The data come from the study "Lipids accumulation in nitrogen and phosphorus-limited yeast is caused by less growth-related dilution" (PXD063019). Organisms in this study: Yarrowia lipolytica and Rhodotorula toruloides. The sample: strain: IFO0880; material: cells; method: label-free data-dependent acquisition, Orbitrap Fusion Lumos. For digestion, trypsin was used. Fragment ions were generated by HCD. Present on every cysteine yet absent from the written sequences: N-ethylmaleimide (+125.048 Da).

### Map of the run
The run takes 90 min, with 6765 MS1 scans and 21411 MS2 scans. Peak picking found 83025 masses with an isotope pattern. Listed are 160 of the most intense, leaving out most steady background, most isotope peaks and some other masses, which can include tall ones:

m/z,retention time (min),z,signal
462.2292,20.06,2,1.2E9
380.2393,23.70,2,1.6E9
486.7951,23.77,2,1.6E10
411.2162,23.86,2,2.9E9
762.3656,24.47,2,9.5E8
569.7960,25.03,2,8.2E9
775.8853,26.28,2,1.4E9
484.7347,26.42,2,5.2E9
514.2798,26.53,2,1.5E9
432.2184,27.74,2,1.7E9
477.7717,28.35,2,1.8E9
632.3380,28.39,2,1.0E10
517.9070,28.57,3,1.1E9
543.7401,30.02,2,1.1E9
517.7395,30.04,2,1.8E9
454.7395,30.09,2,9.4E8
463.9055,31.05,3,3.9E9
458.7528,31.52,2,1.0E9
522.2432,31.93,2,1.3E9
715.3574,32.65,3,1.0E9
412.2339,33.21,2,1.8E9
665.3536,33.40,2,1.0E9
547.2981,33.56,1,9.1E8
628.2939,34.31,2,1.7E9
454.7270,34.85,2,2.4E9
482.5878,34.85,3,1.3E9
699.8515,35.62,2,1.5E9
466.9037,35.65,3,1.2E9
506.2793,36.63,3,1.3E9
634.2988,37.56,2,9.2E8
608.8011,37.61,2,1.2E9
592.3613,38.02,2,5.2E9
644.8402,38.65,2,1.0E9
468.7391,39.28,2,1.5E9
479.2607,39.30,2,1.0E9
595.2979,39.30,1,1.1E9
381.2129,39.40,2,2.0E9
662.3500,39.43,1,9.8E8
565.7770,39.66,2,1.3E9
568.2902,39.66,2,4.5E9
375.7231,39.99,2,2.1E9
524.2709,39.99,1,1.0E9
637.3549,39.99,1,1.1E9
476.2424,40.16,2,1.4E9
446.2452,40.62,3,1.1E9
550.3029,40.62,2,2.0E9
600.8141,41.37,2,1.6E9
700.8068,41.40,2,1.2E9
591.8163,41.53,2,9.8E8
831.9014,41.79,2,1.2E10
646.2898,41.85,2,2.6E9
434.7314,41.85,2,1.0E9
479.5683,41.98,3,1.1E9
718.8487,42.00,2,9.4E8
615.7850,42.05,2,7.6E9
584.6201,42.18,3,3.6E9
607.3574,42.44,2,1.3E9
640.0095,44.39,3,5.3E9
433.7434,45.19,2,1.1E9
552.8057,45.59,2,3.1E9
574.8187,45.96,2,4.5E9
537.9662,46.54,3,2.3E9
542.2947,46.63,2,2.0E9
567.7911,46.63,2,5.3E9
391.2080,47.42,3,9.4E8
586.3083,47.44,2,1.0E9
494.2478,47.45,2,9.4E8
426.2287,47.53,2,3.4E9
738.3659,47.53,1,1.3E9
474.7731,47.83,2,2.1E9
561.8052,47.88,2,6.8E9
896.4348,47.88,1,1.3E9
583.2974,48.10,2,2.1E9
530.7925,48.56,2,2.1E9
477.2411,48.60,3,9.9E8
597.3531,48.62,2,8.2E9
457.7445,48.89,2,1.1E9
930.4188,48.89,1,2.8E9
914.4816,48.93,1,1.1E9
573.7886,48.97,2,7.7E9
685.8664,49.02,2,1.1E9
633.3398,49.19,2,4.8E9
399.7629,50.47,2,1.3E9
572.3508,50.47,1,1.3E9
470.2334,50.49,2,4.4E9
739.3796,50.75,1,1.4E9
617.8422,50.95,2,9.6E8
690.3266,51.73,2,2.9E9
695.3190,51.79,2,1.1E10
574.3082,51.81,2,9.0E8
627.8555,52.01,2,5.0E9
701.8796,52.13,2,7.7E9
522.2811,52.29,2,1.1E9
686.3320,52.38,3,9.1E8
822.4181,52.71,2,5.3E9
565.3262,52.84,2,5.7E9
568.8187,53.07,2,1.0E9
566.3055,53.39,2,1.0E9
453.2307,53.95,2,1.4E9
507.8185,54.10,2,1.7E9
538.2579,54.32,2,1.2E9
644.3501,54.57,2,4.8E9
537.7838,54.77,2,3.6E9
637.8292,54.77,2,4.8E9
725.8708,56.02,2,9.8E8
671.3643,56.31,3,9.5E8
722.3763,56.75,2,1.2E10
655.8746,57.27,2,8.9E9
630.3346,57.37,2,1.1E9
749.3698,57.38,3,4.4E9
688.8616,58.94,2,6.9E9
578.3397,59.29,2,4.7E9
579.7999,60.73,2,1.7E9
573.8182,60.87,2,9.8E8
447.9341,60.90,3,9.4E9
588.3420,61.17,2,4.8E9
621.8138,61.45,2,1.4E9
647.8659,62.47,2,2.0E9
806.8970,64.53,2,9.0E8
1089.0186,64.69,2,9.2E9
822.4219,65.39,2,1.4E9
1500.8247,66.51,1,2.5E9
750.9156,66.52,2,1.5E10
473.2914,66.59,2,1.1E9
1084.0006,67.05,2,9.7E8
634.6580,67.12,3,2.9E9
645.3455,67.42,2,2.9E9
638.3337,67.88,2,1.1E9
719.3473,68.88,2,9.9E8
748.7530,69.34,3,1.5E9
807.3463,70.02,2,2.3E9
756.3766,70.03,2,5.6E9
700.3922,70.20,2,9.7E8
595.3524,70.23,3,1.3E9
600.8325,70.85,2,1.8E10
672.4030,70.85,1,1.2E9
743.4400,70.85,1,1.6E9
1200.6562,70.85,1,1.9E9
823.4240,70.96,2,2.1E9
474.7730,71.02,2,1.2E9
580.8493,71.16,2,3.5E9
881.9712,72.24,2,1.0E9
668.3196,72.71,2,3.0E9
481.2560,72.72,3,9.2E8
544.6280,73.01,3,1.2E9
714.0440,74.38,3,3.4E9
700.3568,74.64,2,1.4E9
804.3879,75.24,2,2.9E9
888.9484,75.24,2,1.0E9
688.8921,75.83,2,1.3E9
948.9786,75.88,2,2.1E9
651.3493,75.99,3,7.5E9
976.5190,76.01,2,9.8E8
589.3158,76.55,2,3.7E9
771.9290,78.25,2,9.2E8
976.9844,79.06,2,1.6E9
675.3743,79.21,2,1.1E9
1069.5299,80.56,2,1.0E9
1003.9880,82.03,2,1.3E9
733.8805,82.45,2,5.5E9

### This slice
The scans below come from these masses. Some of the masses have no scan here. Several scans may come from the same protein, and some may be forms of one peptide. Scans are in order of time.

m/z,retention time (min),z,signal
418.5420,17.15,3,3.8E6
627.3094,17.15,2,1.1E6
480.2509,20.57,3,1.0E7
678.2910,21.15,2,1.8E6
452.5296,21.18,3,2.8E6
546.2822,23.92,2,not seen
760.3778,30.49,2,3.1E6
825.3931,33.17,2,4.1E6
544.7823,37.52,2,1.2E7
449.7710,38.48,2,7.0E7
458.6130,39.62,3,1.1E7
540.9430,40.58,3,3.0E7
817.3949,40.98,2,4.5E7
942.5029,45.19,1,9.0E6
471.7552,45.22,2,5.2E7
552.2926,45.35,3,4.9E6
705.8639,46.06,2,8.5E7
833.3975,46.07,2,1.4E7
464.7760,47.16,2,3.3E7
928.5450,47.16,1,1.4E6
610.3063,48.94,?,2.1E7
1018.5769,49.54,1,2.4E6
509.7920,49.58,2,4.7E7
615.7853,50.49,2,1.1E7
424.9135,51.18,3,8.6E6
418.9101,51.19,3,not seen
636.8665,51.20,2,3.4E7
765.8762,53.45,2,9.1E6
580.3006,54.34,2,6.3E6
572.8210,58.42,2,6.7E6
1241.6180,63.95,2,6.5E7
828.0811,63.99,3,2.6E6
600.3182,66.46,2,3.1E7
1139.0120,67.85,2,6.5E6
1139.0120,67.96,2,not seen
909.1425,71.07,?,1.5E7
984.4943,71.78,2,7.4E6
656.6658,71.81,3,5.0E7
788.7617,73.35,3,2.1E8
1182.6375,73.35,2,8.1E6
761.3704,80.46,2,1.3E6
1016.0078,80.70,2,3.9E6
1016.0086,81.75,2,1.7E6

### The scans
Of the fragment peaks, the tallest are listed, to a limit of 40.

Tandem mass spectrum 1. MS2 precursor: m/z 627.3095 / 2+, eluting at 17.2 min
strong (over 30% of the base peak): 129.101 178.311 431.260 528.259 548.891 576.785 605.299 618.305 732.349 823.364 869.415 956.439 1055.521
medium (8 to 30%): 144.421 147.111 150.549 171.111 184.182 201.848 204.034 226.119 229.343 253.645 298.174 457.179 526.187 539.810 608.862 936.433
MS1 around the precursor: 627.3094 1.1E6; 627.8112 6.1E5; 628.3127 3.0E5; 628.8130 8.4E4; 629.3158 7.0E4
Identified fragments:
* 129.101 = y(1)-H2O
* 147.111 = y(1)
* 171.111 = a(2)
* 298.174 = b(3)
* 431.260 = y(4)
* 528.259 = y(10)(2+)
* 576.785 = y(11)(2+)
* 618.305 = precursor-H2O(2+)
* 732.349 = y(7)
* 823.364 = b(8)
* 869.415 = y(8)
* 936.433 = b(9)
* 956.439 = y(9)
* 1055.521 = y(10)
First choice: TPVSHGEDLGNK - 99%

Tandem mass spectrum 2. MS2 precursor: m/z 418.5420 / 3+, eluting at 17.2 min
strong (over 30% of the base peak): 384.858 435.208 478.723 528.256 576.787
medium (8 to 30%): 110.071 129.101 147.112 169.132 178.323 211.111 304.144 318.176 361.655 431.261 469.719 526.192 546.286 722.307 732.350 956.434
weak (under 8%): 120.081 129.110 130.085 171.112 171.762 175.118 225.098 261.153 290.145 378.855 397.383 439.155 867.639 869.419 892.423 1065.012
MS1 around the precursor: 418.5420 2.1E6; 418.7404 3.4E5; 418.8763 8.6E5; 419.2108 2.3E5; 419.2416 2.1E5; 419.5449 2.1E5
The same neutral mass as scan 1, in a different charge state and at about the same time. Shared peaks include that scan's y(1), y(4), y(7), y(8), y(9), y(10)(2+) and y(11)(2+).
Identified fragments:
* 110.071 = immonium H
* 129.101 = y(1)-H2O
* 130.085 = y(1)-NH3
* 147.112 = y(1)
* 171.112 = a(2)
* 225.098 = int SH
* 261.153 = y(2)
* 290.145 = b(6)(2+)
* 318.176 = y(3)
* 384.858 = y(11)(3+)
* 431.261 = y(4)
* 435.208 = y(8)(2+)
* 439.155 = int HGED
* 469.719 = y(9)-H2O(2+)
* 478.723 = y(9)(2+)
* 528.256 = y(10)(2+)
* 546.286 = y(5)
* 576.787 = y(11)(2+)
* 732.350 = y(7)
* 869.419 = y(8)
* 956.434 = y(9)
First choice: TPVSHGEDLGNK - 99%

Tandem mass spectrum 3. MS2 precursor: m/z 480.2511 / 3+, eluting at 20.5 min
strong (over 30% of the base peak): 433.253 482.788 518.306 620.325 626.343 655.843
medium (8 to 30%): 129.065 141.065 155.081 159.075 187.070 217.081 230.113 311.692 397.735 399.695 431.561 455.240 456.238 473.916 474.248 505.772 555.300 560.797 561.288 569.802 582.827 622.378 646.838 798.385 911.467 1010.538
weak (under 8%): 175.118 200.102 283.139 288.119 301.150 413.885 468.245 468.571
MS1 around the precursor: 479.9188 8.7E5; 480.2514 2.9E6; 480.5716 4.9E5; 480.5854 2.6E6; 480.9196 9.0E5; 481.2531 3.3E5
Identified fragments:
* 129.065 = b(2)
* 159.075 = int AD-CO
* 187.070 = int AD
* 200.102 = b(3)
* 230.113 = int TQ
* 283.139 = b(4)-H2O
* 301.150 = b(4)
* 399.695 = y(7)(2+)
* 413.885 = y(11)(3+)
* 456.238 = y(8)(2+)
* 474.248 = precursor-H2O(3+)
* 505.772 = y(9)(2+)
* 555.300 = y(4)
* 560.797 = y(10)-H2O(2+)
* 561.288 = y(10)-NH3(2+)
* 569.802 = y(10)(2+)
* 620.325 = y(11)(2+)
* 646.838 = y(12)-H2O(2+)
* 655.843 = y(12)(2+)
* 798.385 = y(7)
* 911.467 = y(8)
* 1010.538 = y(9)
First choice: GAATQVLGADHDRK - 99%

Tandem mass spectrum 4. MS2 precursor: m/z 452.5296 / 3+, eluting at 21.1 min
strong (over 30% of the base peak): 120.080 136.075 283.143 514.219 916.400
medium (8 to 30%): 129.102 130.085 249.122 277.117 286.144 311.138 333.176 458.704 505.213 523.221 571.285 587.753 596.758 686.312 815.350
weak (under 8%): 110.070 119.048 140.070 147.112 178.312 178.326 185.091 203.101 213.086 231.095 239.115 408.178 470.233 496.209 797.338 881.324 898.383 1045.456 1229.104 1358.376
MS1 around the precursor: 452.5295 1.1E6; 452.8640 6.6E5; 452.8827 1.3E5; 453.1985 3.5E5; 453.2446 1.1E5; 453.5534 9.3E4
Identified fragments:
* 110.070 = immonium H
* 120.080 = immonium F
* 129.102 = y(1)-H2O
* 130.085 = y(1)-NH3
* 136.075 = immonium Y
* 147.112 = y(1)
* 203.101 = int ET-CO
* 213.086 = int ET-H2O
* 231.095 = int ET
* 239.115 = int TH
* 249.122 = int FE-CO
* 277.117 = int FE
* 283.143 = a(2)
* 286.144 = y(5)(2+)
* 311.138 = b(2)
* 333.176 = y(3)
* 408.178 = y(7)(2+)
* 458.704 = y(8)(2+)
* 470.233 = y(4)
* 514.219 = y(9)-H2O(2+)
* 523.221 = y(9)(2+)
* 571.285 = y(5)
* 587.753 = y(10)-H2O(2+)
* 596.758 = y(10)(2+)
* 686.312 = y(6)
* 797.338 = y(7)-H2O
* 815.350 = y(7)
* 898.383 = y(8)-H2O
* 916.400 = y(8)
First choice: YFETEDTHGEK - 99%

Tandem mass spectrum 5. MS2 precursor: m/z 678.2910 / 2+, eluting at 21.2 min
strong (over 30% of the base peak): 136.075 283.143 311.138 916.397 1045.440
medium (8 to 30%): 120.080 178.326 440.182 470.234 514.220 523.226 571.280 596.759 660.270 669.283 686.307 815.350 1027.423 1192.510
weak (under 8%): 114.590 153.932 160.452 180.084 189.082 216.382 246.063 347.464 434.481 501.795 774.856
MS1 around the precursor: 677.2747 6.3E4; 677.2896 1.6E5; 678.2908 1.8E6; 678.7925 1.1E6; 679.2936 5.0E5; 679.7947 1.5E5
The same neutral mass as scan 4, in a different charge state and at about the same time. Shared peaks include scan 4's b(2), y(4), y(5), y(6), y(7), y(8), y(9)(2+) and y(10)(2+).
Identified fragments:
* 120.080 = immonium F
* 136.075 = immonium Y
* 283.143 = a(2)
* 311.138 = b(2)
* 440.182 = b(3)
* 470.234 = y(4)
* 514.220 = y(9)-H2O(2+)
* 523.226 = y(9)(2+)
* 571.280 = y(5)
* 596.759 = y(10)(2+)
* 669.283 = precursor-H2O(2+)
* 686.307 = y(6)
* 815.350 = y(7)
* 916.397 = y(8)
* 1027.423 = y(9)-H2O
* 1045.440 = y(9)
* 1192.510 = y(10)
First choice: YFETEDTHGEK - 99%

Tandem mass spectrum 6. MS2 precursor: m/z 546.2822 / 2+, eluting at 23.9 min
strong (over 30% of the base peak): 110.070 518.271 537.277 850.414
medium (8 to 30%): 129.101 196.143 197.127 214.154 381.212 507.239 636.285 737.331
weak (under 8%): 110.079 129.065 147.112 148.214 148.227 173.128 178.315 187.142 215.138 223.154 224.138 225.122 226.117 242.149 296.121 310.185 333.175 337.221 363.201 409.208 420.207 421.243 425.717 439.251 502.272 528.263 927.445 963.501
Identified fragments:
* 129.101 = y(1)-H2O
* 147.112 = y(1)
* 187.142 = int LT-CO
* 197.127 = int LT-H2O
* 214.154 = a(2)
* 215.138 = int LT
* 224.138 = b(2)-H2O
* 225.122 = b(2)-NH3
* 242.149 = b(2)
* 333.175 = y(3)
* 337.221 = b(3)-H2O
* 420.207 = y(4)
* 425.717 = y(8)(2+)
* 439.251 = b(4)-NH3
* 507.239 = y(5)
* 537.277 = precursor-H2O(2+)
* 636.285 = y(6)
* 737.331 = y(7)
* 850.414 = y(8)
* 927.445 = b(9)-H2O
* 963.501 = y(9)
First choice: QILTESSGEK - 99%

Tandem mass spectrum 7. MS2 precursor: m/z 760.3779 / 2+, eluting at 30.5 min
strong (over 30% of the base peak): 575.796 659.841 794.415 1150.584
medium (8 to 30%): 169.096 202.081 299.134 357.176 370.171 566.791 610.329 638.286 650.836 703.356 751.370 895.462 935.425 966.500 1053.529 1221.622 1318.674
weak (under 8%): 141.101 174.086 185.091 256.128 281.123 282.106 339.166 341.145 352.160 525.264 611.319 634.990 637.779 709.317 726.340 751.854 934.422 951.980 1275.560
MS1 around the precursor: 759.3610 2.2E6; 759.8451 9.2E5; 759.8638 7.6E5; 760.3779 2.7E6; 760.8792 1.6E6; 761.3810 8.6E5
Identified fragments:
* 141.101 = int PA-CO
* 169.096 = int PA
* 174.086 = a(2)
* 185.091 = int SP
* 202.081 = b(2)
* 256.128 = int SPA
* 281.123 = b(3)-H2O
* 282.106 = b(3)-NH3
* 299.134 = b(3)
* 339.166 = int SPPG
* 352.160 = b(4)-H2O
* 357.176 = int PSAT
* 370.171 = b(4)
* 525.264 = int PAPSAT
* 566.791 = y(12)-H2O(2+)
* 575.796 = y(12)(2+)
* 610.329 = y(6)
* 611.319 = y(13)(2+)
* 650.836 = y(14)-H2O(2+)
* 659.841 = y(14)(2+)
* 703.356 = y(15)(2+)
* 709.317 = b(8)-NH3
* 726.340 = b(8)
* 751.370 = precursor-H2O(2+)
* 794.415 = y(8)
* 895.462 = y(9)
* 966.500 = y(10)
* 1053.529 = y(11)
* 1150.584 = y(12)
* 1221.622 = y(13)
* 1318.674 = y(14)
First choice: NSPAPSATPSPPGSPR - 99%

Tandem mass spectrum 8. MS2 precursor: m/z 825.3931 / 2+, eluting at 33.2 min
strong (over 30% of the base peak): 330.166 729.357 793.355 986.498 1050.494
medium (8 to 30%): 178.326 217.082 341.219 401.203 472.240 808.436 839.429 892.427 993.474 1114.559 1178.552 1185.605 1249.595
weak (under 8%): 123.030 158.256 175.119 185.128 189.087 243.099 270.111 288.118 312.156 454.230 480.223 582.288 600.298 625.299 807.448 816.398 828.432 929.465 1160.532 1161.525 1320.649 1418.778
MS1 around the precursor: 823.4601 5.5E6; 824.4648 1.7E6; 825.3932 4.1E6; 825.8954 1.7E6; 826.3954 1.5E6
Identified fragments:
* 175.119 = y(1)
* 185.128 = int LA
* 189.087 = a(2)
* 217.082 = b(2)
* 270.111 = int ESA-H2O
* 288.118 = int ESA
* 312.156 = b(3)-H2O
* 330.166 = b(3)
* 401.203 = b(4)
* 454.230 = b(5)-H2O
* 472.240 = b(5)
* 480.223 = y(4)
* 582.288 = b(6)-H2O
* 600.298 = b(6)
* 625.299 = y(12)(2+)
* 729.357 = y(7)-CH4SO
* 793.355 = y(7)
* 816.398 = precursor-H2O(2+)
* 839.429 = b(9)-H2O
* 892.427 = y(8)
* 929.465 = y(9)-CH4SO
* 986.498 = y(10)-CH4SO
* 993.474 = y(9)
* 1050.494 = y(10)
* 1114.559 = y(11)-CH4SO
* 1160.532 = y(11)-H2O
* 1161.525 = y(11)-NH3
* 1178.552 = y(11)
* 1249.595 = y(12)
First choice: SELAAQGTVPSESAM[Oxidation]R - 99%

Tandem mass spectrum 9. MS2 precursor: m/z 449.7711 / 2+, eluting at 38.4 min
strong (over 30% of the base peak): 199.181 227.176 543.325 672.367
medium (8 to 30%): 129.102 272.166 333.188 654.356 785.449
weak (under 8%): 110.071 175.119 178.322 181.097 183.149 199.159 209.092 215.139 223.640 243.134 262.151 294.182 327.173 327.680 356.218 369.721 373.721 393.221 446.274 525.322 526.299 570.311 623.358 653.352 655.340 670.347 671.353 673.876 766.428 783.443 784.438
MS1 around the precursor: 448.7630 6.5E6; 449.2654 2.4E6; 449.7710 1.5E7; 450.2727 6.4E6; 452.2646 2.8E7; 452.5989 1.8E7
Identified fragments:
* 175.119 = y(1)
* 199.181 = a(2)
* 215.139 = int LE-CO
* 223.640 = y(4)(2+)
* 227.176 = b(2)
* 243.134 = int LE
* 262.151 = y(2)
* 272.166 = y(5)(2+)
* 327.680 = y(6)-H2O(2+)
* 333.188 = y(3)
* 356.218 = b(3)
* 446.274 = y(4)
* 526.299 = y(5)-NH3
* 543.325 = y(5)
* 654.356 = y(6)-H2O
* 655.340 = y(6)-NH3
* 672.367 = y(6)
* 785.449 = y(7)
First choice: LLEPIASR - 65%; else IIEPIASR - 35%

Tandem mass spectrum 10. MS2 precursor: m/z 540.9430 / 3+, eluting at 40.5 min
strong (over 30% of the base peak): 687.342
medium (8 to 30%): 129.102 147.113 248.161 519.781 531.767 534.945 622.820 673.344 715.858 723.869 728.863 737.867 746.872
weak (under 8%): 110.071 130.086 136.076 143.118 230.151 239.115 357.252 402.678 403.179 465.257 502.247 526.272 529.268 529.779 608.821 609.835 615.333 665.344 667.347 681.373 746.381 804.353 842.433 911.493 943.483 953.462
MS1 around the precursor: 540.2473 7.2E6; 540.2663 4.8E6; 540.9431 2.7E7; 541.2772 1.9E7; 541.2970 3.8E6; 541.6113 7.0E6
Identified fragments:
* 129.102 = y(1)-H2O
* 130.086 = y(1)-NH3
* 147.113 = y(1)
* 230.151 = y(2)-H2O
* 248.161 = y(2)
* 403.179 = b(3)
* 465.257 = b(8)(2+)
* 502.247 = b(4)
* 529.779 = b(9)(2+)
* 534.945 = precursor-H2O(3+)
* 609.835 = y(10)(2+)
* 615.333 = b(5)
* 622.820 = b(10)(2+)
* 667.347 = y(11)(2+)
* 687.342 = b(11)(2+)
* 728.863 = b(12)-H2O(2+)
* 737.867 = b(12)(2+)
* 911.493 = b(8)-H2O
First choice: MRDVLTGREWETK - 99%

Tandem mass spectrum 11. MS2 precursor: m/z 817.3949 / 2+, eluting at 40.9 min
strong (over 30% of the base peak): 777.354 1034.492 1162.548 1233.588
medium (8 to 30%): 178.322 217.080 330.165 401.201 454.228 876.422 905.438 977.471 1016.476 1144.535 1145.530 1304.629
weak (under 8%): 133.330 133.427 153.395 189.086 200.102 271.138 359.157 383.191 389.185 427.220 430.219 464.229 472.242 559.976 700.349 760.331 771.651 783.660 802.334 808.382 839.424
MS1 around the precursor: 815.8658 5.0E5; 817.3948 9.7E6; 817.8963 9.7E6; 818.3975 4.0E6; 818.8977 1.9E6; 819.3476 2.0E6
Relative to scan 8, this peptide measures about 16.00 Da lighter. Shared peaks include that scan's b(2), b(3), b(4) and b(5). Moved by the same mass: that scan's y(4) to 464.229, y(7) to 777.354, y(8) to 876.422, y(9) to 977.471, y(10) to 1034.492.
Identified fragments:
* 189.086 = a(2)
* 200.102 = int AQ
* 217.080 = b(2)
* 271.138 = int AAQ
* 330.165 = b(3)
* 383.191 = b(4)-H2O
* 401.201 = b(4)
* 454.228 = b(5)-H2O
* 464.229 = y(4)
* 472.242 = b(5)
* 700.349 = y(14)-H2O(2+)
* 760.331 = y(7)-NH3
* 777.354 = y(7)
* 808.382 = precursor-H2O(2+)
* 839.424 = b(9)-H2O
* 876.422 = y(8)
* 977.471 = y(9)
* 1016.476 = y(10)-H2O
* 1034.492 = y(10)
* 1144.535 = y(11)-H2O
* 1145.530 = y(11)-NH3
* 1162.548 = y(11)
* 1233.588 = y(12)
* 1304.629 = y(13)
First choice: SELAAQGTVPSESAMR - 99%

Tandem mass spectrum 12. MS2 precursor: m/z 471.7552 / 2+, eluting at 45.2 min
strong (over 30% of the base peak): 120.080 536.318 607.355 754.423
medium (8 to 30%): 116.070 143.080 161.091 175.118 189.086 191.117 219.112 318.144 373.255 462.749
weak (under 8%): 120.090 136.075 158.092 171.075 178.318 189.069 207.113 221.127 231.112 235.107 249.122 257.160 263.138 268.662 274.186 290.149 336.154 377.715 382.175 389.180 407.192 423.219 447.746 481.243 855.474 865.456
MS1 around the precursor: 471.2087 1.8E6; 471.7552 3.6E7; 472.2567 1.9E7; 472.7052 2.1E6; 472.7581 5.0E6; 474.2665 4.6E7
Identified fragments:
* 120.080 = immonium F
* 136.075 = immonium Y
* 158.092 = y(1)-NH3
* 161.091 = a(2)
* 171.075 = b(2)-H2O
* 175.118 = y(1)
* 189.086 = b(2)
* 191.117 = int FA-CO
* 207.113 = int AY-CO
* 219.112 = int FA
* 221.127 = int TF-CO
* 231.112 = int TF-H2O
* 235.107 = int AY
* 249.122 = int TF
* 257.160 = y(2)-NH3
* 263.138 = int YV
* 268.662 = y(4)(2+)
* 274.186 = y(2)
* 318.144 = b(3)-H2O
* 336.154 = b(3)
* 373.255 = y(3)
* 377.715 = y(6)(2+)
* 382.175 = int FAY
* 389.180 = b(4)-H2O
* 407.192 = b(4)
* 462.749 = precursor-H2O(2+)
* 481.243 = int FAYV
* 536.318 = y(4)
* 607.355 = y(5)
* 754.423 = y(6)
* 855.474 = y(7)
First choice: STFAYVVR - 99%

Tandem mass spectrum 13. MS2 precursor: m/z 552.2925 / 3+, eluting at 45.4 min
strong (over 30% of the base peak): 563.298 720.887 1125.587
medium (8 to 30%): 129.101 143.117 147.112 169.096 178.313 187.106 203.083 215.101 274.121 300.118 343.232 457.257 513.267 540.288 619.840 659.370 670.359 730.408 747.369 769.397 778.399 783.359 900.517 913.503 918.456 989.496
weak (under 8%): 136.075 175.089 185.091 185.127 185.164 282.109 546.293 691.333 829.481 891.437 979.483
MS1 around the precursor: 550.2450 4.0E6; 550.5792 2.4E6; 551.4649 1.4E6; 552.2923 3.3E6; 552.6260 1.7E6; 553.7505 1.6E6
Identified fragments:
* 129.101 = y(1)-H2O
* 147.112 = y(1)
* 187.106 = a(2)
* 215.101 = b(2)
* 343.232 = y(3)
* 457.257 = y(8)(2+)
* 546.293 = precursor-H2O(3+)
* 563.298 = y(10)(2+)
* 619.840 = y(11)(2+)
* 670.359 = y(12)(2+)
* 720.887 = y(13)(2+)
* 769.397 = y(14)-H2O(2+)
* 778.399 = y(14)(2+)
* 913.503 = y(8)
* 1125.587 = y(10)
First choice: VDTTIPDGDREIPVK - 99%

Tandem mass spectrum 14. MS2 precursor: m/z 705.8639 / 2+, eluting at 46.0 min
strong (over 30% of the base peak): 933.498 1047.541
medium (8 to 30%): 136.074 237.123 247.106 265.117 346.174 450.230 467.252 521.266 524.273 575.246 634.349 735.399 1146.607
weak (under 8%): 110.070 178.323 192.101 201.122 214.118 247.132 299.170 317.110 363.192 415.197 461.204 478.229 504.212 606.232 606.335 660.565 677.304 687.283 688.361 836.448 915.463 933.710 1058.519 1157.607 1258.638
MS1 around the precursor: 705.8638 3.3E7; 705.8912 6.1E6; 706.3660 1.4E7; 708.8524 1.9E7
Identified fragments:
* 136.074 = immonium Y
* 201.122 = int TV
* 214.118 = int VN
* 237.123 = a(2)
* 247.106 = b(2)-H2O
* 265.117 = b(2)
* 346.174 = b(3)-H2O
* 450.230 = y(4)
* 461.204 = b(4)-NH3
* 467.252 = y(9)(2+)
* 478.229 = b(4)
* 521.266 = y(5)
* 524.273 = y(10)(2+)
* 634.349 = y(6)
* 735.399 = y(7)
* 836.448 = y(8)
* 933.498 = y(9)
* 1047.541 = y(10)
* 1146.607 = y(11)
First choice: YTVNPTTLASTSR - 99%

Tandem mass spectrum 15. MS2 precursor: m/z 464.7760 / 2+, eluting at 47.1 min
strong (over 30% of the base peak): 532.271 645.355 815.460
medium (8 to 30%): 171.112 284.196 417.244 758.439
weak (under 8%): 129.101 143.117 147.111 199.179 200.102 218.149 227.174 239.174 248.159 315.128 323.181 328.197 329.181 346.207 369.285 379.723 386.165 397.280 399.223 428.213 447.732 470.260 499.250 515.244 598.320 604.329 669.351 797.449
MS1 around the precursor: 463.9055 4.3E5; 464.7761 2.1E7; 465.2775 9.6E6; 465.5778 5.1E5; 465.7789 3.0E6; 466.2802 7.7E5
Identified fragments:
* 129.101 = y(1)-H2O
* 143.117 = a(2)
* 147.111 = y(1)
* 171.112 = b(2)
* 199.179 = int LL-CO
* 200.102 = int AQ
* 218.149 = y(2)
* 227.174 = int LL
* 284.196 = b(3)
* 315.128 = int DAQ
* 323.181 = y(6)(2+)
* 328.197 = y(3)-H2O
* 329.181 = y(3)-NH3
* 346.207 = y(3)
* 369.285 = a(4)
* 379.723 = y(7)(2+)
* 386.165 = int DAQA
* 397.280 = b(4)
* 399.223 = int GLLD
* 417.244 = y(4)
* 428.213 = int LDAQ
* 515.244 = y(5)-NH3
* 532.271 = y(5)
* 645.355 = y(6)
* 758.439 = y(7)
* 797.449 = y(8)-H2O
* 815.460 = y(8)
First choice: IGLLDAQAK - 99%

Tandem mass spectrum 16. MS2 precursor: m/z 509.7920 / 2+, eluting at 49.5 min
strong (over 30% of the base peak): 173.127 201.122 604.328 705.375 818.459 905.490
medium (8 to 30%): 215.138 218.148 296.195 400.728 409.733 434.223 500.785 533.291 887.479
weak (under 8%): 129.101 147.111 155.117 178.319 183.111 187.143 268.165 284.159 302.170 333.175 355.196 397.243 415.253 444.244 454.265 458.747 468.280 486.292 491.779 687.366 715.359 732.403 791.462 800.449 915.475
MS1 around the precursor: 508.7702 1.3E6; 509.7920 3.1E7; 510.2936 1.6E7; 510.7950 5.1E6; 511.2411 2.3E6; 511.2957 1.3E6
Identified fragments:
* 129.101 = y(1)-H2O
* 147.111 = y(1)
* 173.127 = a(2)
* 183.111 = b(2)-H2O
* 187.143 = int LT-CO
* 201.122 = b(2)
* 215.138 = int LT
* 218.148 = y(2)
* 284.159 = int SLT-H2O
* 296.195 = b(3)-H2O
* 302.170 = int SLT
* 333.175 = y(3)
* 397.243 = b(4)-H2O
* 400.728 = y(8)-H2O(2+)
* 409.733 = y(8)(2+)
* 415.253 = b(4)
* 434.223 = y(4)
* 444.244 = y(9)-H2O(2+)
* 468.280 = b(5)-H2O
* 486.292 = b(5)
* 500.785 = precursor-H2O(2+)
* 533.291 = y(5)
* 604.328 = y(6)
* 687.366 = y(7)-H2O
* 705.375 = y(7)
* 800.449 = y(8)-H2O
* 818.459 = y(8)
* 887.479 = y(9)-H2O
* 905.490 = y(9)
First choice: LSLTAVTDAK - 99%

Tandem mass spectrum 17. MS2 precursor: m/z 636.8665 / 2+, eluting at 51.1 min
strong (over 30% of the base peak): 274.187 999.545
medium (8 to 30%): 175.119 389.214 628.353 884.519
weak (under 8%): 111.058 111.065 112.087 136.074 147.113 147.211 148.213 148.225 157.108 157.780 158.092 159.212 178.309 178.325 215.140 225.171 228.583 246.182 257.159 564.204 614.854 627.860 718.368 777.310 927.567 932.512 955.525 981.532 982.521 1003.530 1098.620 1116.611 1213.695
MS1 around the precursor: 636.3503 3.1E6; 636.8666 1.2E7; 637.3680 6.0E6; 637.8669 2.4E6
Identified fragments:
* 112.087 = immonium R-NH3
* 157.108 = y(1)-H2O
* 158.092 = y(1)-NH3
* 175.119 = y(1)
* 215.140 = int TL
* 257.159 = y(2)-NH3
* 274.187 = y(2)
* 389.214 = y(3)
* 627.860 = precursor-H2O(2+)
* 628.353 = precursor-NH3(2+)
* 718.368 = y(6)
* 884.519 = b(8)
* 932.512 = y(8)
* 981.532 = b(9)-H2O
* 982.521 = b(9)-NH3
* 999.545 = b(9)
* 1003.530 = y(9)
* 1098.620 = b(10)
* 1116.611 = y(10)
First choice: RLATLTLDDVR - 99%

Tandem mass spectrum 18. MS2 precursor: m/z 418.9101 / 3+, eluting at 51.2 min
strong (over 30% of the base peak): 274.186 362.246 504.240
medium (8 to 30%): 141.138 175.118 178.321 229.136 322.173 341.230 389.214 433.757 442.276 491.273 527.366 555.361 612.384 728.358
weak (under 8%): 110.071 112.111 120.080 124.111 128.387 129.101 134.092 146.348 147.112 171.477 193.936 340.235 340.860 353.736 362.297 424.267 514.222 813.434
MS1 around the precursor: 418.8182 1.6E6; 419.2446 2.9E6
Against scan 17, this peptide measures about 18.01 Da lighter. The peaks in common include scan 17's y(1), y(2) and y(3).
Identified fragments:
* 175.118 = y(1)
* 274.186 = y(2)
* 341.230 = b(3)
* 389.214 = y(3)
* 424.267 = b(4)-H2O
* 433.757 = b(8)(2+)
* 442.276 = b(4)
* 491.273 = b(9)(2+)
* 504.240 = y(4)
* 527.366 = a(5)
* 555.361 = b(5)
* 813.434 = y(7)
First choice: RLATLT[Dehydrated]LDDVR - 85%

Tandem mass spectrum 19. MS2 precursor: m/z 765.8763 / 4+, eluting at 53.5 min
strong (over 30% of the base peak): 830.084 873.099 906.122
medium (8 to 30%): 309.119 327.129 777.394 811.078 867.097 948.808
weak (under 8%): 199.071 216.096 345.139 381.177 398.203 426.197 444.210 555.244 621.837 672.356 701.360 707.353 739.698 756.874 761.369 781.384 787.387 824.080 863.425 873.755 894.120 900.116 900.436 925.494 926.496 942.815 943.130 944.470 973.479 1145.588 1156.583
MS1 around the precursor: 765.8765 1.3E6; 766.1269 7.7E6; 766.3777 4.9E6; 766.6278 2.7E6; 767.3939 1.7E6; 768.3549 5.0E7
Identified fragments:
* 199.071 = b(2)-H2O
* 216.096 = int SQ
* 327.129 = b(3)-H2O
* 345.139 = b(3)
* 426.197 = b(4)-H2O
* 444.210 = b(4)
* 555.244 = b(5)-H2O
* 621.837 = y(10)(2+)
* 672.356 = y(11)(2+)
* 701.360 = y(17)(3+)
* 739.698 = y(18)(3+)
* 756.874 = y(12)-NH3(2+)
* 761.369 = precursor-H2O(4+)
* 777.394 = y(19)(3+)
* 811.078 = y(20)(3+)
* 830.084 = y(21)(3+)
* 873.099 = y(22)(3+)
* 906.122 = y(23)(3+)
* 948.808 = y(24)(3+)
* 973.479 = y(16)(2+)
* 1156.583 = y(19)-H2O(2+)
First choice: ESQVEGTLDRPSTMWTPPSREEMLRK - 90%

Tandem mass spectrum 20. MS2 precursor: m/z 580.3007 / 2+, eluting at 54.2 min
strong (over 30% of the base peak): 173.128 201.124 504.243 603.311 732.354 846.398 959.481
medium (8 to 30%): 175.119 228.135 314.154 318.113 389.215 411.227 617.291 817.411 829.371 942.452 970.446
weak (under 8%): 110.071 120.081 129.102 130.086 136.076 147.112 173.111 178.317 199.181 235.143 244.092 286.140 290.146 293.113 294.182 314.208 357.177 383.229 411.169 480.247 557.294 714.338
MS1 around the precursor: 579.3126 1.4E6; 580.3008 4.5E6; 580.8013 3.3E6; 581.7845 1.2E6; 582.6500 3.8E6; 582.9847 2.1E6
Identified fragments:
* 173.128 = a(2)
* 175.119 = y(1)
* 201.124 = b(2)
* 228.135 = int LN
* 244.092 = int NE
* 290.146 = y(2)
* 314.208 = b(3)
* 357.177 = int LNE
* 389.215 = y(3)
* 411.227 = b(4)-NH3
* 480.247 = y(8)(2+)
* 504.243 = y(4)
* 557.294 = b(5)
* 603.311 = y(5)
* 714.338 = y(6)-H2O
* 732.354 = y(6)
* 829.371 = y(7)-NH3
* 846.398 = y(7)
* 942.452 = y(8)-NH3
* 959.481 = y(8)
First choice: SILNEVDVDR - 99%

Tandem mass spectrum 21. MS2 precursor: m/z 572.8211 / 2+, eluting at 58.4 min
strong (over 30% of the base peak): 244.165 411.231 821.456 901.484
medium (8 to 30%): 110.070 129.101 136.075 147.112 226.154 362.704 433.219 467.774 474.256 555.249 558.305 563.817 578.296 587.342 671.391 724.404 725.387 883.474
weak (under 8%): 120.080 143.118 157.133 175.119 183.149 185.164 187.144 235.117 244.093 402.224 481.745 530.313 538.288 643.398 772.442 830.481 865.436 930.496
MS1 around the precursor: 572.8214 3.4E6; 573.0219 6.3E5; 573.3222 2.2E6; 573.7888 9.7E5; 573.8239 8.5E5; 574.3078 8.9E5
Identified fragments:
* 110.070 = immonium H
* 129.101 = y(1)-H2O
* 147.112 = y(1)
* 226.154 = y(2)-H2O
* 244.165 = y(2)
* 362.704 = y(6)(2+)
* 402.224 = y(7)-H2O(2+)
* 411.231 = y(7)(2+)
* 467.774 = y(8)(2+)
* 474.256 = y(4)
* 530.313 = a(5)
* 558.305 = b(5)
* 563.817 = precursor-H2O(2+)
* 578.296 = int PHLTE
* 587.342 = y(5)
* 643.398 = a(6)
* 671.391 = b(6)
* 724.404 = y(6)
* 772.442 = b(7)
* 821.456 = y(7)
* 883.474 = b(8)-H2O
* 901.484 = b(8)
First choice: [Gln->pyro-Glu]-QVLPHLTEPK - 99%

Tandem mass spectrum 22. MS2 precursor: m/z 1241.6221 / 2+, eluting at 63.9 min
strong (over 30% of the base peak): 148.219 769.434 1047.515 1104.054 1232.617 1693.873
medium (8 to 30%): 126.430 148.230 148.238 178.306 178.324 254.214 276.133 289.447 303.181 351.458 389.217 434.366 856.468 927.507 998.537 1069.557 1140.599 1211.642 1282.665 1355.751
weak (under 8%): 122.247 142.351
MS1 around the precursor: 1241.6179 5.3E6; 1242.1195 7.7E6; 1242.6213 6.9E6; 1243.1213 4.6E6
Identified fragments:
* 276.133 = b(2)
* 303.181 = y(3)
* 389.217 = b(3)
* 769.434 = y(8)
* 856.468 = y(9)
* 927.507 = y(10)
* 998.537 = y(11)
* 1047.515 = y(23)(2+)
* 1069.557 = y(12)
* 1104.054 = y(24)(2+)
* 1140.599 = y(13)
* 1211.642 = y(14)
* 1232.617 = precursor-H2O(2+)
* 1282.665 = y(15)
* 1693.873 = y(19)
First choice: QFLPDTSPEGQAAAAAASPAQGLAGR - 90%

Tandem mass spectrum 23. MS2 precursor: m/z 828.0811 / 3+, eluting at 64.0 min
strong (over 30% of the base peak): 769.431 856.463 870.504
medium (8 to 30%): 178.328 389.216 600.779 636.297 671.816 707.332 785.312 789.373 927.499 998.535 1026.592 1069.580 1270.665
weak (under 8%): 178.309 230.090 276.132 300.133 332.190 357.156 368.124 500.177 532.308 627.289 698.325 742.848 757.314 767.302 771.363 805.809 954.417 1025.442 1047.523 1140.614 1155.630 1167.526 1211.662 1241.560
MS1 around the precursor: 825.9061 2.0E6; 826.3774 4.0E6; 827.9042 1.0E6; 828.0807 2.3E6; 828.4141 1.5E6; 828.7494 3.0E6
Same neutral mass as scan 22, in a different charge state and at about the same time. Recurring here: that scan's y(8), y(9), y(10), y(11), y(12), y(13), y(14) and y(23)(2+).
Identified fragments:
* 276.132 = b(2)
* 389.216 = b(3)
* 769.431 = y(8)
* 771.363 = b(7)-H2O
* 789.373 = b(7)
* 856.463 = y(9)
* 927.499 = y(10)
* 998.535 = y(11)
* 1047.523 = y(23)(2+)
* 1069.580 = y(12)
* 1140.614 = y(13)
* 1211.662 = y(14)
First choice: QFLPDTSPEGQAAAAAASPAQGLAGR - 90%

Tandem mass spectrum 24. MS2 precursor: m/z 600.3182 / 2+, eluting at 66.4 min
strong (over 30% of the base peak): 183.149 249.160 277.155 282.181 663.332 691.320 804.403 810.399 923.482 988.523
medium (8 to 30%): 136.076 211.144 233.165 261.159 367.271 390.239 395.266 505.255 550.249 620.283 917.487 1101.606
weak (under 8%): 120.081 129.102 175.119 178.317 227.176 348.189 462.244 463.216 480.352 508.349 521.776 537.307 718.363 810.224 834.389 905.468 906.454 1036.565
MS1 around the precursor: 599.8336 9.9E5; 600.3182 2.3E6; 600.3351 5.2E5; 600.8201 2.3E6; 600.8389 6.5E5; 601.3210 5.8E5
Identified fragments:
* 120.081 = immonium F
* 129.102 = y(1)-H2O
* 136.076 = immonium Y
* 227.176 = int II
* 249.160 = a(2)
* 261.159 = y(2)
* 277.155 = b(2)
* 348.189 = y(3)
* 390.239 = b(3)
* 462.244 = y(8)(2+)
* 463.216 = y(4)
* 537.307 = b(4)
* 550.249 = y(5)
* 663.332 = y(6)
* 810.399 = y(7)
* 905.468 = y(8)-H2O
* 906.454 = y(8)-NH3
* 923.482 = y(8)
* 1036.565 = y(9)
First choice: YIIFLSDSNK - 99%

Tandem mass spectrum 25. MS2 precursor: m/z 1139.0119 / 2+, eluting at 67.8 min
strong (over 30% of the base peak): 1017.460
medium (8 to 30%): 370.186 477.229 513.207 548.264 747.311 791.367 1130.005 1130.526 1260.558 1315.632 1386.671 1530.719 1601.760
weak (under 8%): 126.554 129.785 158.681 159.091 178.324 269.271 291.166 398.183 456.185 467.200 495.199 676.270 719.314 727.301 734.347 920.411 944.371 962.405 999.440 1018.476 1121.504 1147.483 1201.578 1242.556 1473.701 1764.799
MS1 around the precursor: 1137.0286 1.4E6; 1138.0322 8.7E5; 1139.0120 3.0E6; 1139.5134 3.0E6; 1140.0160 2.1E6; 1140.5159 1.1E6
Identified fragments:
* 159.091 = immonium W
* 291.166 = y(3)
* 370.186 = a(4)
* 398.183 = b(4)
* 456.185 = int PGWD
* 477.229 = y(5)
* 495.199 = b(5)-H2O
* 513.207 = b(5)
* 548.264 = y(6)
* 676.270 = b(6)
* 719.314 = a(7)
* 734.347 = y(7)
* 747.311 = b(7)
* 791.367 = y(8)
* 920.411 = y(9)
* 944.371 = b(10)-H2O
* 962.405 = b(10)
* 999.440 = y(10)-H2O
* 1017.460 = y(10)
* 1130.005 = precursor-H2O(2+)
* 1130.526 = y(11)
* 1147.483 = b(12)
* 1201.578 = y(12)
* 1242.556 = b(13)-H2O
* 1260.558 = b(13)
* 1315.632 = y(13)
* 1386.671 = y(14)
* 1473.701 = y(15)
* 1530.719 = y(16)
* 1601.760 = y(17)
* 1764.799 = y(18)
First choice: GPGWDYAGSANALPEGWAGEGSK - 99%

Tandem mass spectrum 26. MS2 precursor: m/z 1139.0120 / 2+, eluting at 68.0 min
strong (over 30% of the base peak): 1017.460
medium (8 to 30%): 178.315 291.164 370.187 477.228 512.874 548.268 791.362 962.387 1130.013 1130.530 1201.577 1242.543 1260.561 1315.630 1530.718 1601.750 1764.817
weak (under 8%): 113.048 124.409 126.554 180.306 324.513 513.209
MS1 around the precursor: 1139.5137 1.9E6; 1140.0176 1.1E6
The same precursor as scan 25 and at about the same time. Shared peaks include that scan's y(8), y(10), y(11), y(12), y(13), y(16), y(17) and y(18).
Identified fragments:
* 291.164 = y(3)
* 477.228 = y(5)
* 513.209 = b(5)
* 548.268 = y(6)
* 791.362 = y(8)
* 962.387 = b(10)
* 1017.460 = y(10)
* 1130.013 = precursor-H2O(2+)
* 1130.530 = y(11)
* 1201.577 = y(12)
* 1242.543 = b(13)-H2O
* 1260.561 = b(13)
* 1315.630 = y(13)
* 1530.718 = y(16)
* 1601.750 = y(17)
* 1764.817 = y(18)
First choice: GPGWDYAGSANALPEGWAGEGSK - 99%

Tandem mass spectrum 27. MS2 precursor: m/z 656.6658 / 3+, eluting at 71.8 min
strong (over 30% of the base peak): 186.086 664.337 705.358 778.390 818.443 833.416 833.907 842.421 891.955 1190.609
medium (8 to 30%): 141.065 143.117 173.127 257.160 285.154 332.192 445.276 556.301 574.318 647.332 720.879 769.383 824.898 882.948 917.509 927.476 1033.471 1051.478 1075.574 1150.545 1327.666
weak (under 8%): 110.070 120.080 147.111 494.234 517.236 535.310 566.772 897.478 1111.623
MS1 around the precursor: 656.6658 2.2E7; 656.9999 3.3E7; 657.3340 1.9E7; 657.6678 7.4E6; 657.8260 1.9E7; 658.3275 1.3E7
Identified fragments:
* 110.070 = immonium H
* 147.111 = y(1)
* 186.086 = b(3)
* 257.160 = y(3)-H2O
* 285.154 = b(4)
* 332.192 = y(4)
* 445.276 = y(5)
* 494.234 = int QDIH
* 517.236 = b(11)-H2O(2+)
* 556.301 = y(6)-H2O
* 566.772 = b(12)-H2O(2+)
* 574.318 = y(6)
* 664.337 = y(13)(2+)
* 705.358 = y(7)
* 720.879 = y(14)(2+)
* 769.383 = y(15)-H2O(2+)
* 778.390 = b(8)
* 818.443 = y(8)
* 833.416 = y(16)-H2O(2+)
* 833.907 = y(16)-NH3(2+)
* 842.421 = y(16)(2+)
* 882.948 = y(17)-H2O(2+)
* 891.955 = y(17)(2+)
* 917.509 = y(9)
* 927.476 = y(18)(2+)
* 1033.471 = b(11)-H2O
* 1051.478 = b(11)
* 1075.574 = y(11)
* 1150.545 = b(12)
* 1190.609 = y(12)
* 1327.666 = y(13)
First choice: GGAVQDIHN[Deamidated]GTVLMELGGAK - 98%

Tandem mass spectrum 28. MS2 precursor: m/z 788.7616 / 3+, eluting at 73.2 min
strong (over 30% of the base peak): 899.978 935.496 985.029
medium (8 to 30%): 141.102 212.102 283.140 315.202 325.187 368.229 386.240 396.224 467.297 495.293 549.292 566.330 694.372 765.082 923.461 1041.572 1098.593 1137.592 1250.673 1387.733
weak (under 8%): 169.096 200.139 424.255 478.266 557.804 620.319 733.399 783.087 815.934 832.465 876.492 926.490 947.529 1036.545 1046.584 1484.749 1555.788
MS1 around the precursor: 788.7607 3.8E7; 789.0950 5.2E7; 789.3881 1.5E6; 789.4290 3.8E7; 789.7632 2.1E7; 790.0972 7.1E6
Identified fragments:
* 141.102 = a(2)
* 169.096 = b(2)
* 200.139 = y(2)-H2O
* 212.102 = int PN
* 283.140 = b(3)
* 315.202 = y(3)
* 325.187 = int PNL
* 368.229 = y(4)-H2O
* 386.240 = y(4)
* 396.224 = b(4)
* 424.255 = int PNLV
* 467.297 = a(5)
* 478.266 = b(5)-NH3
* 495.293 = b(5)
* 557.804 = b(12)(2+)
* 566.330 = b(6)
* 694.372 = y(12)(2+)
* 765.082 = y(22)(3+)
* 783.087 = precursor-NH3(3+)
* 815.934 = y(15)(2+)
* 899.978 = y(17)(2+)
* 923.461 = y(8)
* 926.490 = y(18)-H2O(2+)
* 935.496 = y(18)(2+)
* 985.029 = y(19)(2+)
* 1036.545 = y(9)
* 1041.572 = y(20)(2+)
* 1098.593 = y(21)(2+)
* 1137.592 = y(10)
* 1250.673 = y(11)
* 1387.733 = y(12)
First choice: APNLVAPASGVHITLPNYYAPAK - 99%

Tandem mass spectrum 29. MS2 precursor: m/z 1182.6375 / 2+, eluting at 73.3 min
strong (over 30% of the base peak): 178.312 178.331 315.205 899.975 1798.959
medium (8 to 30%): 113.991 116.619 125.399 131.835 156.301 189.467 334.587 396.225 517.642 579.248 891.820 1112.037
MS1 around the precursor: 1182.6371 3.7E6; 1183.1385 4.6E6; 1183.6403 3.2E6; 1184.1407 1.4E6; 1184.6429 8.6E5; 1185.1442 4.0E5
Same neutral mass as scan 28, at another charge and at about the same time. The peaks in common include that scan's b(4), y(3) and y(17)(2+).
Identified fragments:
* 315.205 = y(3)
* 396.225 = b(4)
* 899.975 = y(17)(2+)
* 1798.959 = y(17)
First choice: APNLVAPASGVHITLPNYYAPAK - 60%

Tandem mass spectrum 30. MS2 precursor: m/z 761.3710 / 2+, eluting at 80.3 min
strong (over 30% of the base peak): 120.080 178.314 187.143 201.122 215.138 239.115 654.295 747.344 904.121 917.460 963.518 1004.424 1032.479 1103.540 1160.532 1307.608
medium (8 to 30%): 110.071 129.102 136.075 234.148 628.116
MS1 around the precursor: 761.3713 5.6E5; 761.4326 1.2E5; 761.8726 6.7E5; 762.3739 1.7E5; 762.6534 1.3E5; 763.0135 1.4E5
Identified fragments:
* 120.080 = immonium F
* 187.143 = a(2)
* 201.122 = int LS
* 215.138 = b(2)
* 654.295 = y(12)(2+)
* 747.344 = y(6)
* 917.460 = y(8)
* 1032.479 = y(9)
* 1160.532 = y(11)
* 1307.608 = y(12)
First choice: TLFGAN[Deamidated]GLSLSGCR - 90%

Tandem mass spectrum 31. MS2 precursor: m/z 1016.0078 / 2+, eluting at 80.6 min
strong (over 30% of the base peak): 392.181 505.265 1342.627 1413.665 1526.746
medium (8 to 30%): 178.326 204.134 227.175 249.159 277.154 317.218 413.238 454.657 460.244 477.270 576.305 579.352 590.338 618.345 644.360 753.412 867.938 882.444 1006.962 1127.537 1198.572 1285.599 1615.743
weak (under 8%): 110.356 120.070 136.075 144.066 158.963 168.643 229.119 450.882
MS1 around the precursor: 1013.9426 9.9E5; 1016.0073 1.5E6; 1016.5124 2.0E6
Identified fragments:
* 136.075 = immonium Y
* 204.134 = y(2)
* 227.175 = int IL
* 229.119 = int DI
* 249.159 = a(2)
* 277.154 = b(2)
* 317.218 = y(3)
* 392.181 = b(3)
* 413.238 = int DILA
* 477.270 = a(4)
* 505.265 = b(4)
* 579.352 = y(5)
* 618.345 = b(5)
* 753.412 = y(7)
* 1127.537 = y(10)
* 1198.572 = y(11)
* 1285.599 = y(12)
* 1342.627 = y(13)
* 1413.665 = y(14)
* 1526.746 = y(15)
* 1615.743 = b(15)
First choice: LYDILAGSANMESSYVLGK - 99%

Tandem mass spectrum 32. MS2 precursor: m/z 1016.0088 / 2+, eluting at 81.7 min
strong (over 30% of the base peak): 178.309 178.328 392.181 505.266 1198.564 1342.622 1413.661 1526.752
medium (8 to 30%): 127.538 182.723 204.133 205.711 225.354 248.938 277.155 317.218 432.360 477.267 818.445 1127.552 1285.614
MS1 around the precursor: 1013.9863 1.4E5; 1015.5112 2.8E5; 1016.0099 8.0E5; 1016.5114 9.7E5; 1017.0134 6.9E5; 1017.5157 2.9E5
The same precursor as scan 31. The peaks in common include scan 31's y(2), y(3), y(10), y(11), y(12), y(13), y(14) and y(15).
Identified fragments:
* 204.133 = y(2)
* 277.155 = b(2)
* 317.218 = y(3)
* 392.181 = b(3)
* 477.267 = a(4)
* 505.266 = b(4)
* 1127.552 = y(10)
* 1198.564 = y(11)
* 1285.614 = y(12)
* 1342.622 = y(13)
* 1413.661 = y(14)
* 1526.752 = y(15)
First choice: LYDILAGSANMESSYVLGK - 99%

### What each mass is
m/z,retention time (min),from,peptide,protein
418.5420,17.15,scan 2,TPVSHGEDLGNK,Ribosomal protein (A0A061AI54)
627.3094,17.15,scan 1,TPVSHGEDLGNK,Ribosomal protein (A0A061AI54)
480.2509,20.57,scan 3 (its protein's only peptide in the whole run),GAATQVLGADHDRK,shikimate kinase (A0A2T0ACC0) (rests on one peptide)
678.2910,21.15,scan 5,YFETEDTHGEK,BY PROTMAP: gi|472586439|gb|EMS23967.1| GDP/GTP exchange factor Sec2p [Rhodosporidium toruloides NP11] gi|647397472|emb|CDR40493.1| RHTO0S05e04192g1_1 [Rhodosporidium toruloides] (A0A0K3CGD4)
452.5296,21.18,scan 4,YFETEDTHGEK,BY PROTMAP: gi|472586439|gb|EMS23967.1| GDP/GTP exchange factor Sec2p [Rhodosporidium toruloides NP11] gi|647397472|emb|CDR40493.1| RHTO0S05e04192g1_1 [Rhodosporidium toruloides] (A0A0K3CGD4)
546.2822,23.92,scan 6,QILTESSGEK,Ribosomal protein (A0A061AI54)
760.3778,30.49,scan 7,NSPAPSATPSPPGSPR,BY PROTMAP: gi|472586439|gb|EMS23967.1| GDP/GTP exchange factor Sec2p [Rhodosporidium toruloides NP11] gi|647397472|emb|CDR40493.1| RHTO0S05e04192g1_1 [Rhodosporidium toruloides] (A0A0K3CGD4)
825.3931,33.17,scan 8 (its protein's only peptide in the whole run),SELAAQGTVPSESAM[Oxidation]R,Uncharacterized protein (A0A0K3CKK3) (rests on one peptide)
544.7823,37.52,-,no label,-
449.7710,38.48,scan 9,LLEPIASR (I or L uncertain),Histone deacetylase interacting domain-containing protein (A0A2T0A540)
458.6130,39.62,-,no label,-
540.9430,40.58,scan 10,MRDVLTGREWETK,Glycerol-3-phosphate dehydrogenase (A0A0K3CQV9)
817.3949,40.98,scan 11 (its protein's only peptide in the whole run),SELAAQGTVPSESAMR,Uncharacterized protein (A0A0K3CKK3) (rests on one peptide)
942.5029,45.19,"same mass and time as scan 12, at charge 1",STFAYVVR,Ribosome biogenesis protein Noc4 (A0A0K3CDE7)
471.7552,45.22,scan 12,STFAYVVR,Ribosome biogenesis protein Noc4 (A0A0K3CDE7)
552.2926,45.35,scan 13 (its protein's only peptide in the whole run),VDTTIPDGDREIPVK,linoleate 8R-lipoxygenase (A0A0K3CJB8) (rests on one peptide)
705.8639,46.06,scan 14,YTVNPTTLASTSR,Pol II transcription elongation factor (A0A2T0A8N5)
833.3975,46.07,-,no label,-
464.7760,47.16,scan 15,IGLLDAQAK,Pol II transcription elongation factor (A0A2T0A8N5)
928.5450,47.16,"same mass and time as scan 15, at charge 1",IGLLDAQAK,Pol II transcription elongation factor (A0A2T0A8N5)
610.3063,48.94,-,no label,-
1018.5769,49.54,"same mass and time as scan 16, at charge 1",LSLTAVTDAK,Histone deacetylase interacting domain-containing protein (A0A2T0A540)
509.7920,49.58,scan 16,LSLTAVTDAK,Histone deacetylase interacting domain-containing protein (A0A2T0A540)
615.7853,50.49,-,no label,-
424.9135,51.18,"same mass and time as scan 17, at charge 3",RLATLTLDDVR,Glycerol-3-phosphate dehydrogenase (A0A0K3CQV9)
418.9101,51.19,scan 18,RLATLT[Dehydrated]LDDVR,Glycerol-3-phosphate dehydrogenase (A0A0K3CQV9)
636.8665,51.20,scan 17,RLATLTLDDVR,Glycerol-3-phosphate dehydrogenase (A0A0K3CQV9)
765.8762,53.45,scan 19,ESQVEGTLDRPSTMWTPPSREEMLRK,Glycerol-3-phosphate dehydrogenase (A0A0K3CQV9)
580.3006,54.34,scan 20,SILNEVDVDR,Glycerol-3-phosphate dehydrogenase (A0A0K3CQV9)
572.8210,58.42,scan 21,[Gln->pyro-Glu]-QVLPHLTEPK,Ribosome biogenesis protein Noc4 (A0A0K3CDE7)
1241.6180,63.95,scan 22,QFLPDTSPEGQAAAAAASPAQGLAGR,Histone deacetylase interacting domain-containing protein (A0A2T0A540)
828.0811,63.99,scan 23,QFLPDTSPEGQAAAAAASPAQGLAGR,Histone deacetylase interacting domain-containing protein (A0A2T0A540)
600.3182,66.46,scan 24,YIIFLSDSNK,Pol II transcription elongation factor (A0A2T0A8N5)
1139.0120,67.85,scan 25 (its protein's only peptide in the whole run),GPGWDYAGSANALPEGWAGEGSK,SWR1-complex protein 4 (A0A0K3CK87) (rests on one peptide)
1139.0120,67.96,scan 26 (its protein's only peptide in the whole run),GPGWDYAGSANALPEGWAGEGSK,SWR1-complex protein 4 (A0A0K3CK87) (rests on one peptide)
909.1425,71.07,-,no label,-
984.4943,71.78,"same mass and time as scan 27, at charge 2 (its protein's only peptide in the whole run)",GGAVQDIHN[Deamidated]GTVLMELGGAK,PAC1 (rests on one peptide)
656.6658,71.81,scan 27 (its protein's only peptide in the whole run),GGAVQDIHN[Deamidated]GTVLMELGGAK,PAC1 (rests on one peptide)
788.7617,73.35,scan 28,APNLVAPASGVHITLPNYYAPAK,Glycerol-3-phosphate dehydrogenase (A0A0K3CQV9)
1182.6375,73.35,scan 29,APNLVAPASGVHITLPNYYAPAK (uncertain),"Glycerol-3-phosphate dehydrogenase (A0A0K3CQV9), if the peptide is right"
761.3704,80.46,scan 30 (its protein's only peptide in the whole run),TLFGAN[Deamidated]GLSLSGCR,ABC transporter (A0A0K3CKX5) (rests on one peptide)
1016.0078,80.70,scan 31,LYDILAGSANMESSYVLGK,Glycerol-3-phosphate dehydrogenase (A0A0K3CQV9)
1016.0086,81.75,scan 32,LYDILAGSANMESSYVLGK,Glycerol-3-phosphate dehydrogenase (A0A0K3CQV9)

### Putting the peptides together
- Scans 1, 2 and 6: 2 peptides of Ribosomal protein (AAT19DRAFT_16003, A0A061AI54). These scans cover residues 17-26 and 138-149 of its 219 residues.
- Scans 4, 5 and 7: 2 peptides of BY PROTMAP: gi|472586439|gb|EMS23967.1| GDP/GTP exchange factor Sec2p [Rhodosporidium toruloides NP11] gi|647397472|emb|CDR40493.1| RHTO0S05e04192g1_1 [Rhodosporidium toruloides] (FGENESH: predicted gene_6.368, A0A0K3CGD4). These scans cover residues 677-687 and 756-771 of its 852 residues.
- Scans 9, 16, 22 and 23: 3 peptides of Histone deacetylase interacting domain-containing protein (AAT19DRAFT_15878, A0A2T0A540). These scans cover residues 305-330, 684-691 and 1202-1211 of its 1481 residues.
- Scans 10, 17, 18, 19, 20, 28, 31 and 32: 6 peptides of Glycerol-3-phosphate dehydrogenase (FGENESH: predicted gene_14.256, A0A0K3CQV9). These scans cover residues 2-27, 211-229, 297-309, 332-354, 637-647 and 714-723 of its 1351 residues. Scan 29 may belong here too.
- Scans 12 and 21: 2 peptides of Ribosome biogenesis protein Noc4 (FGENESH: predicted gene_2.231, A0A0K3CDE7). These scans cover residues 191-198 and 385-394 of its 647 residues.
- Scans 14, 15 and 24: 3 peptides of Pol II transcription elongation factor (AAT19DRAFT_14716, A0A2T0A8N5). These scans cover residues 944-953, 1247-1259 and 1406-1414 of its 1414 residues.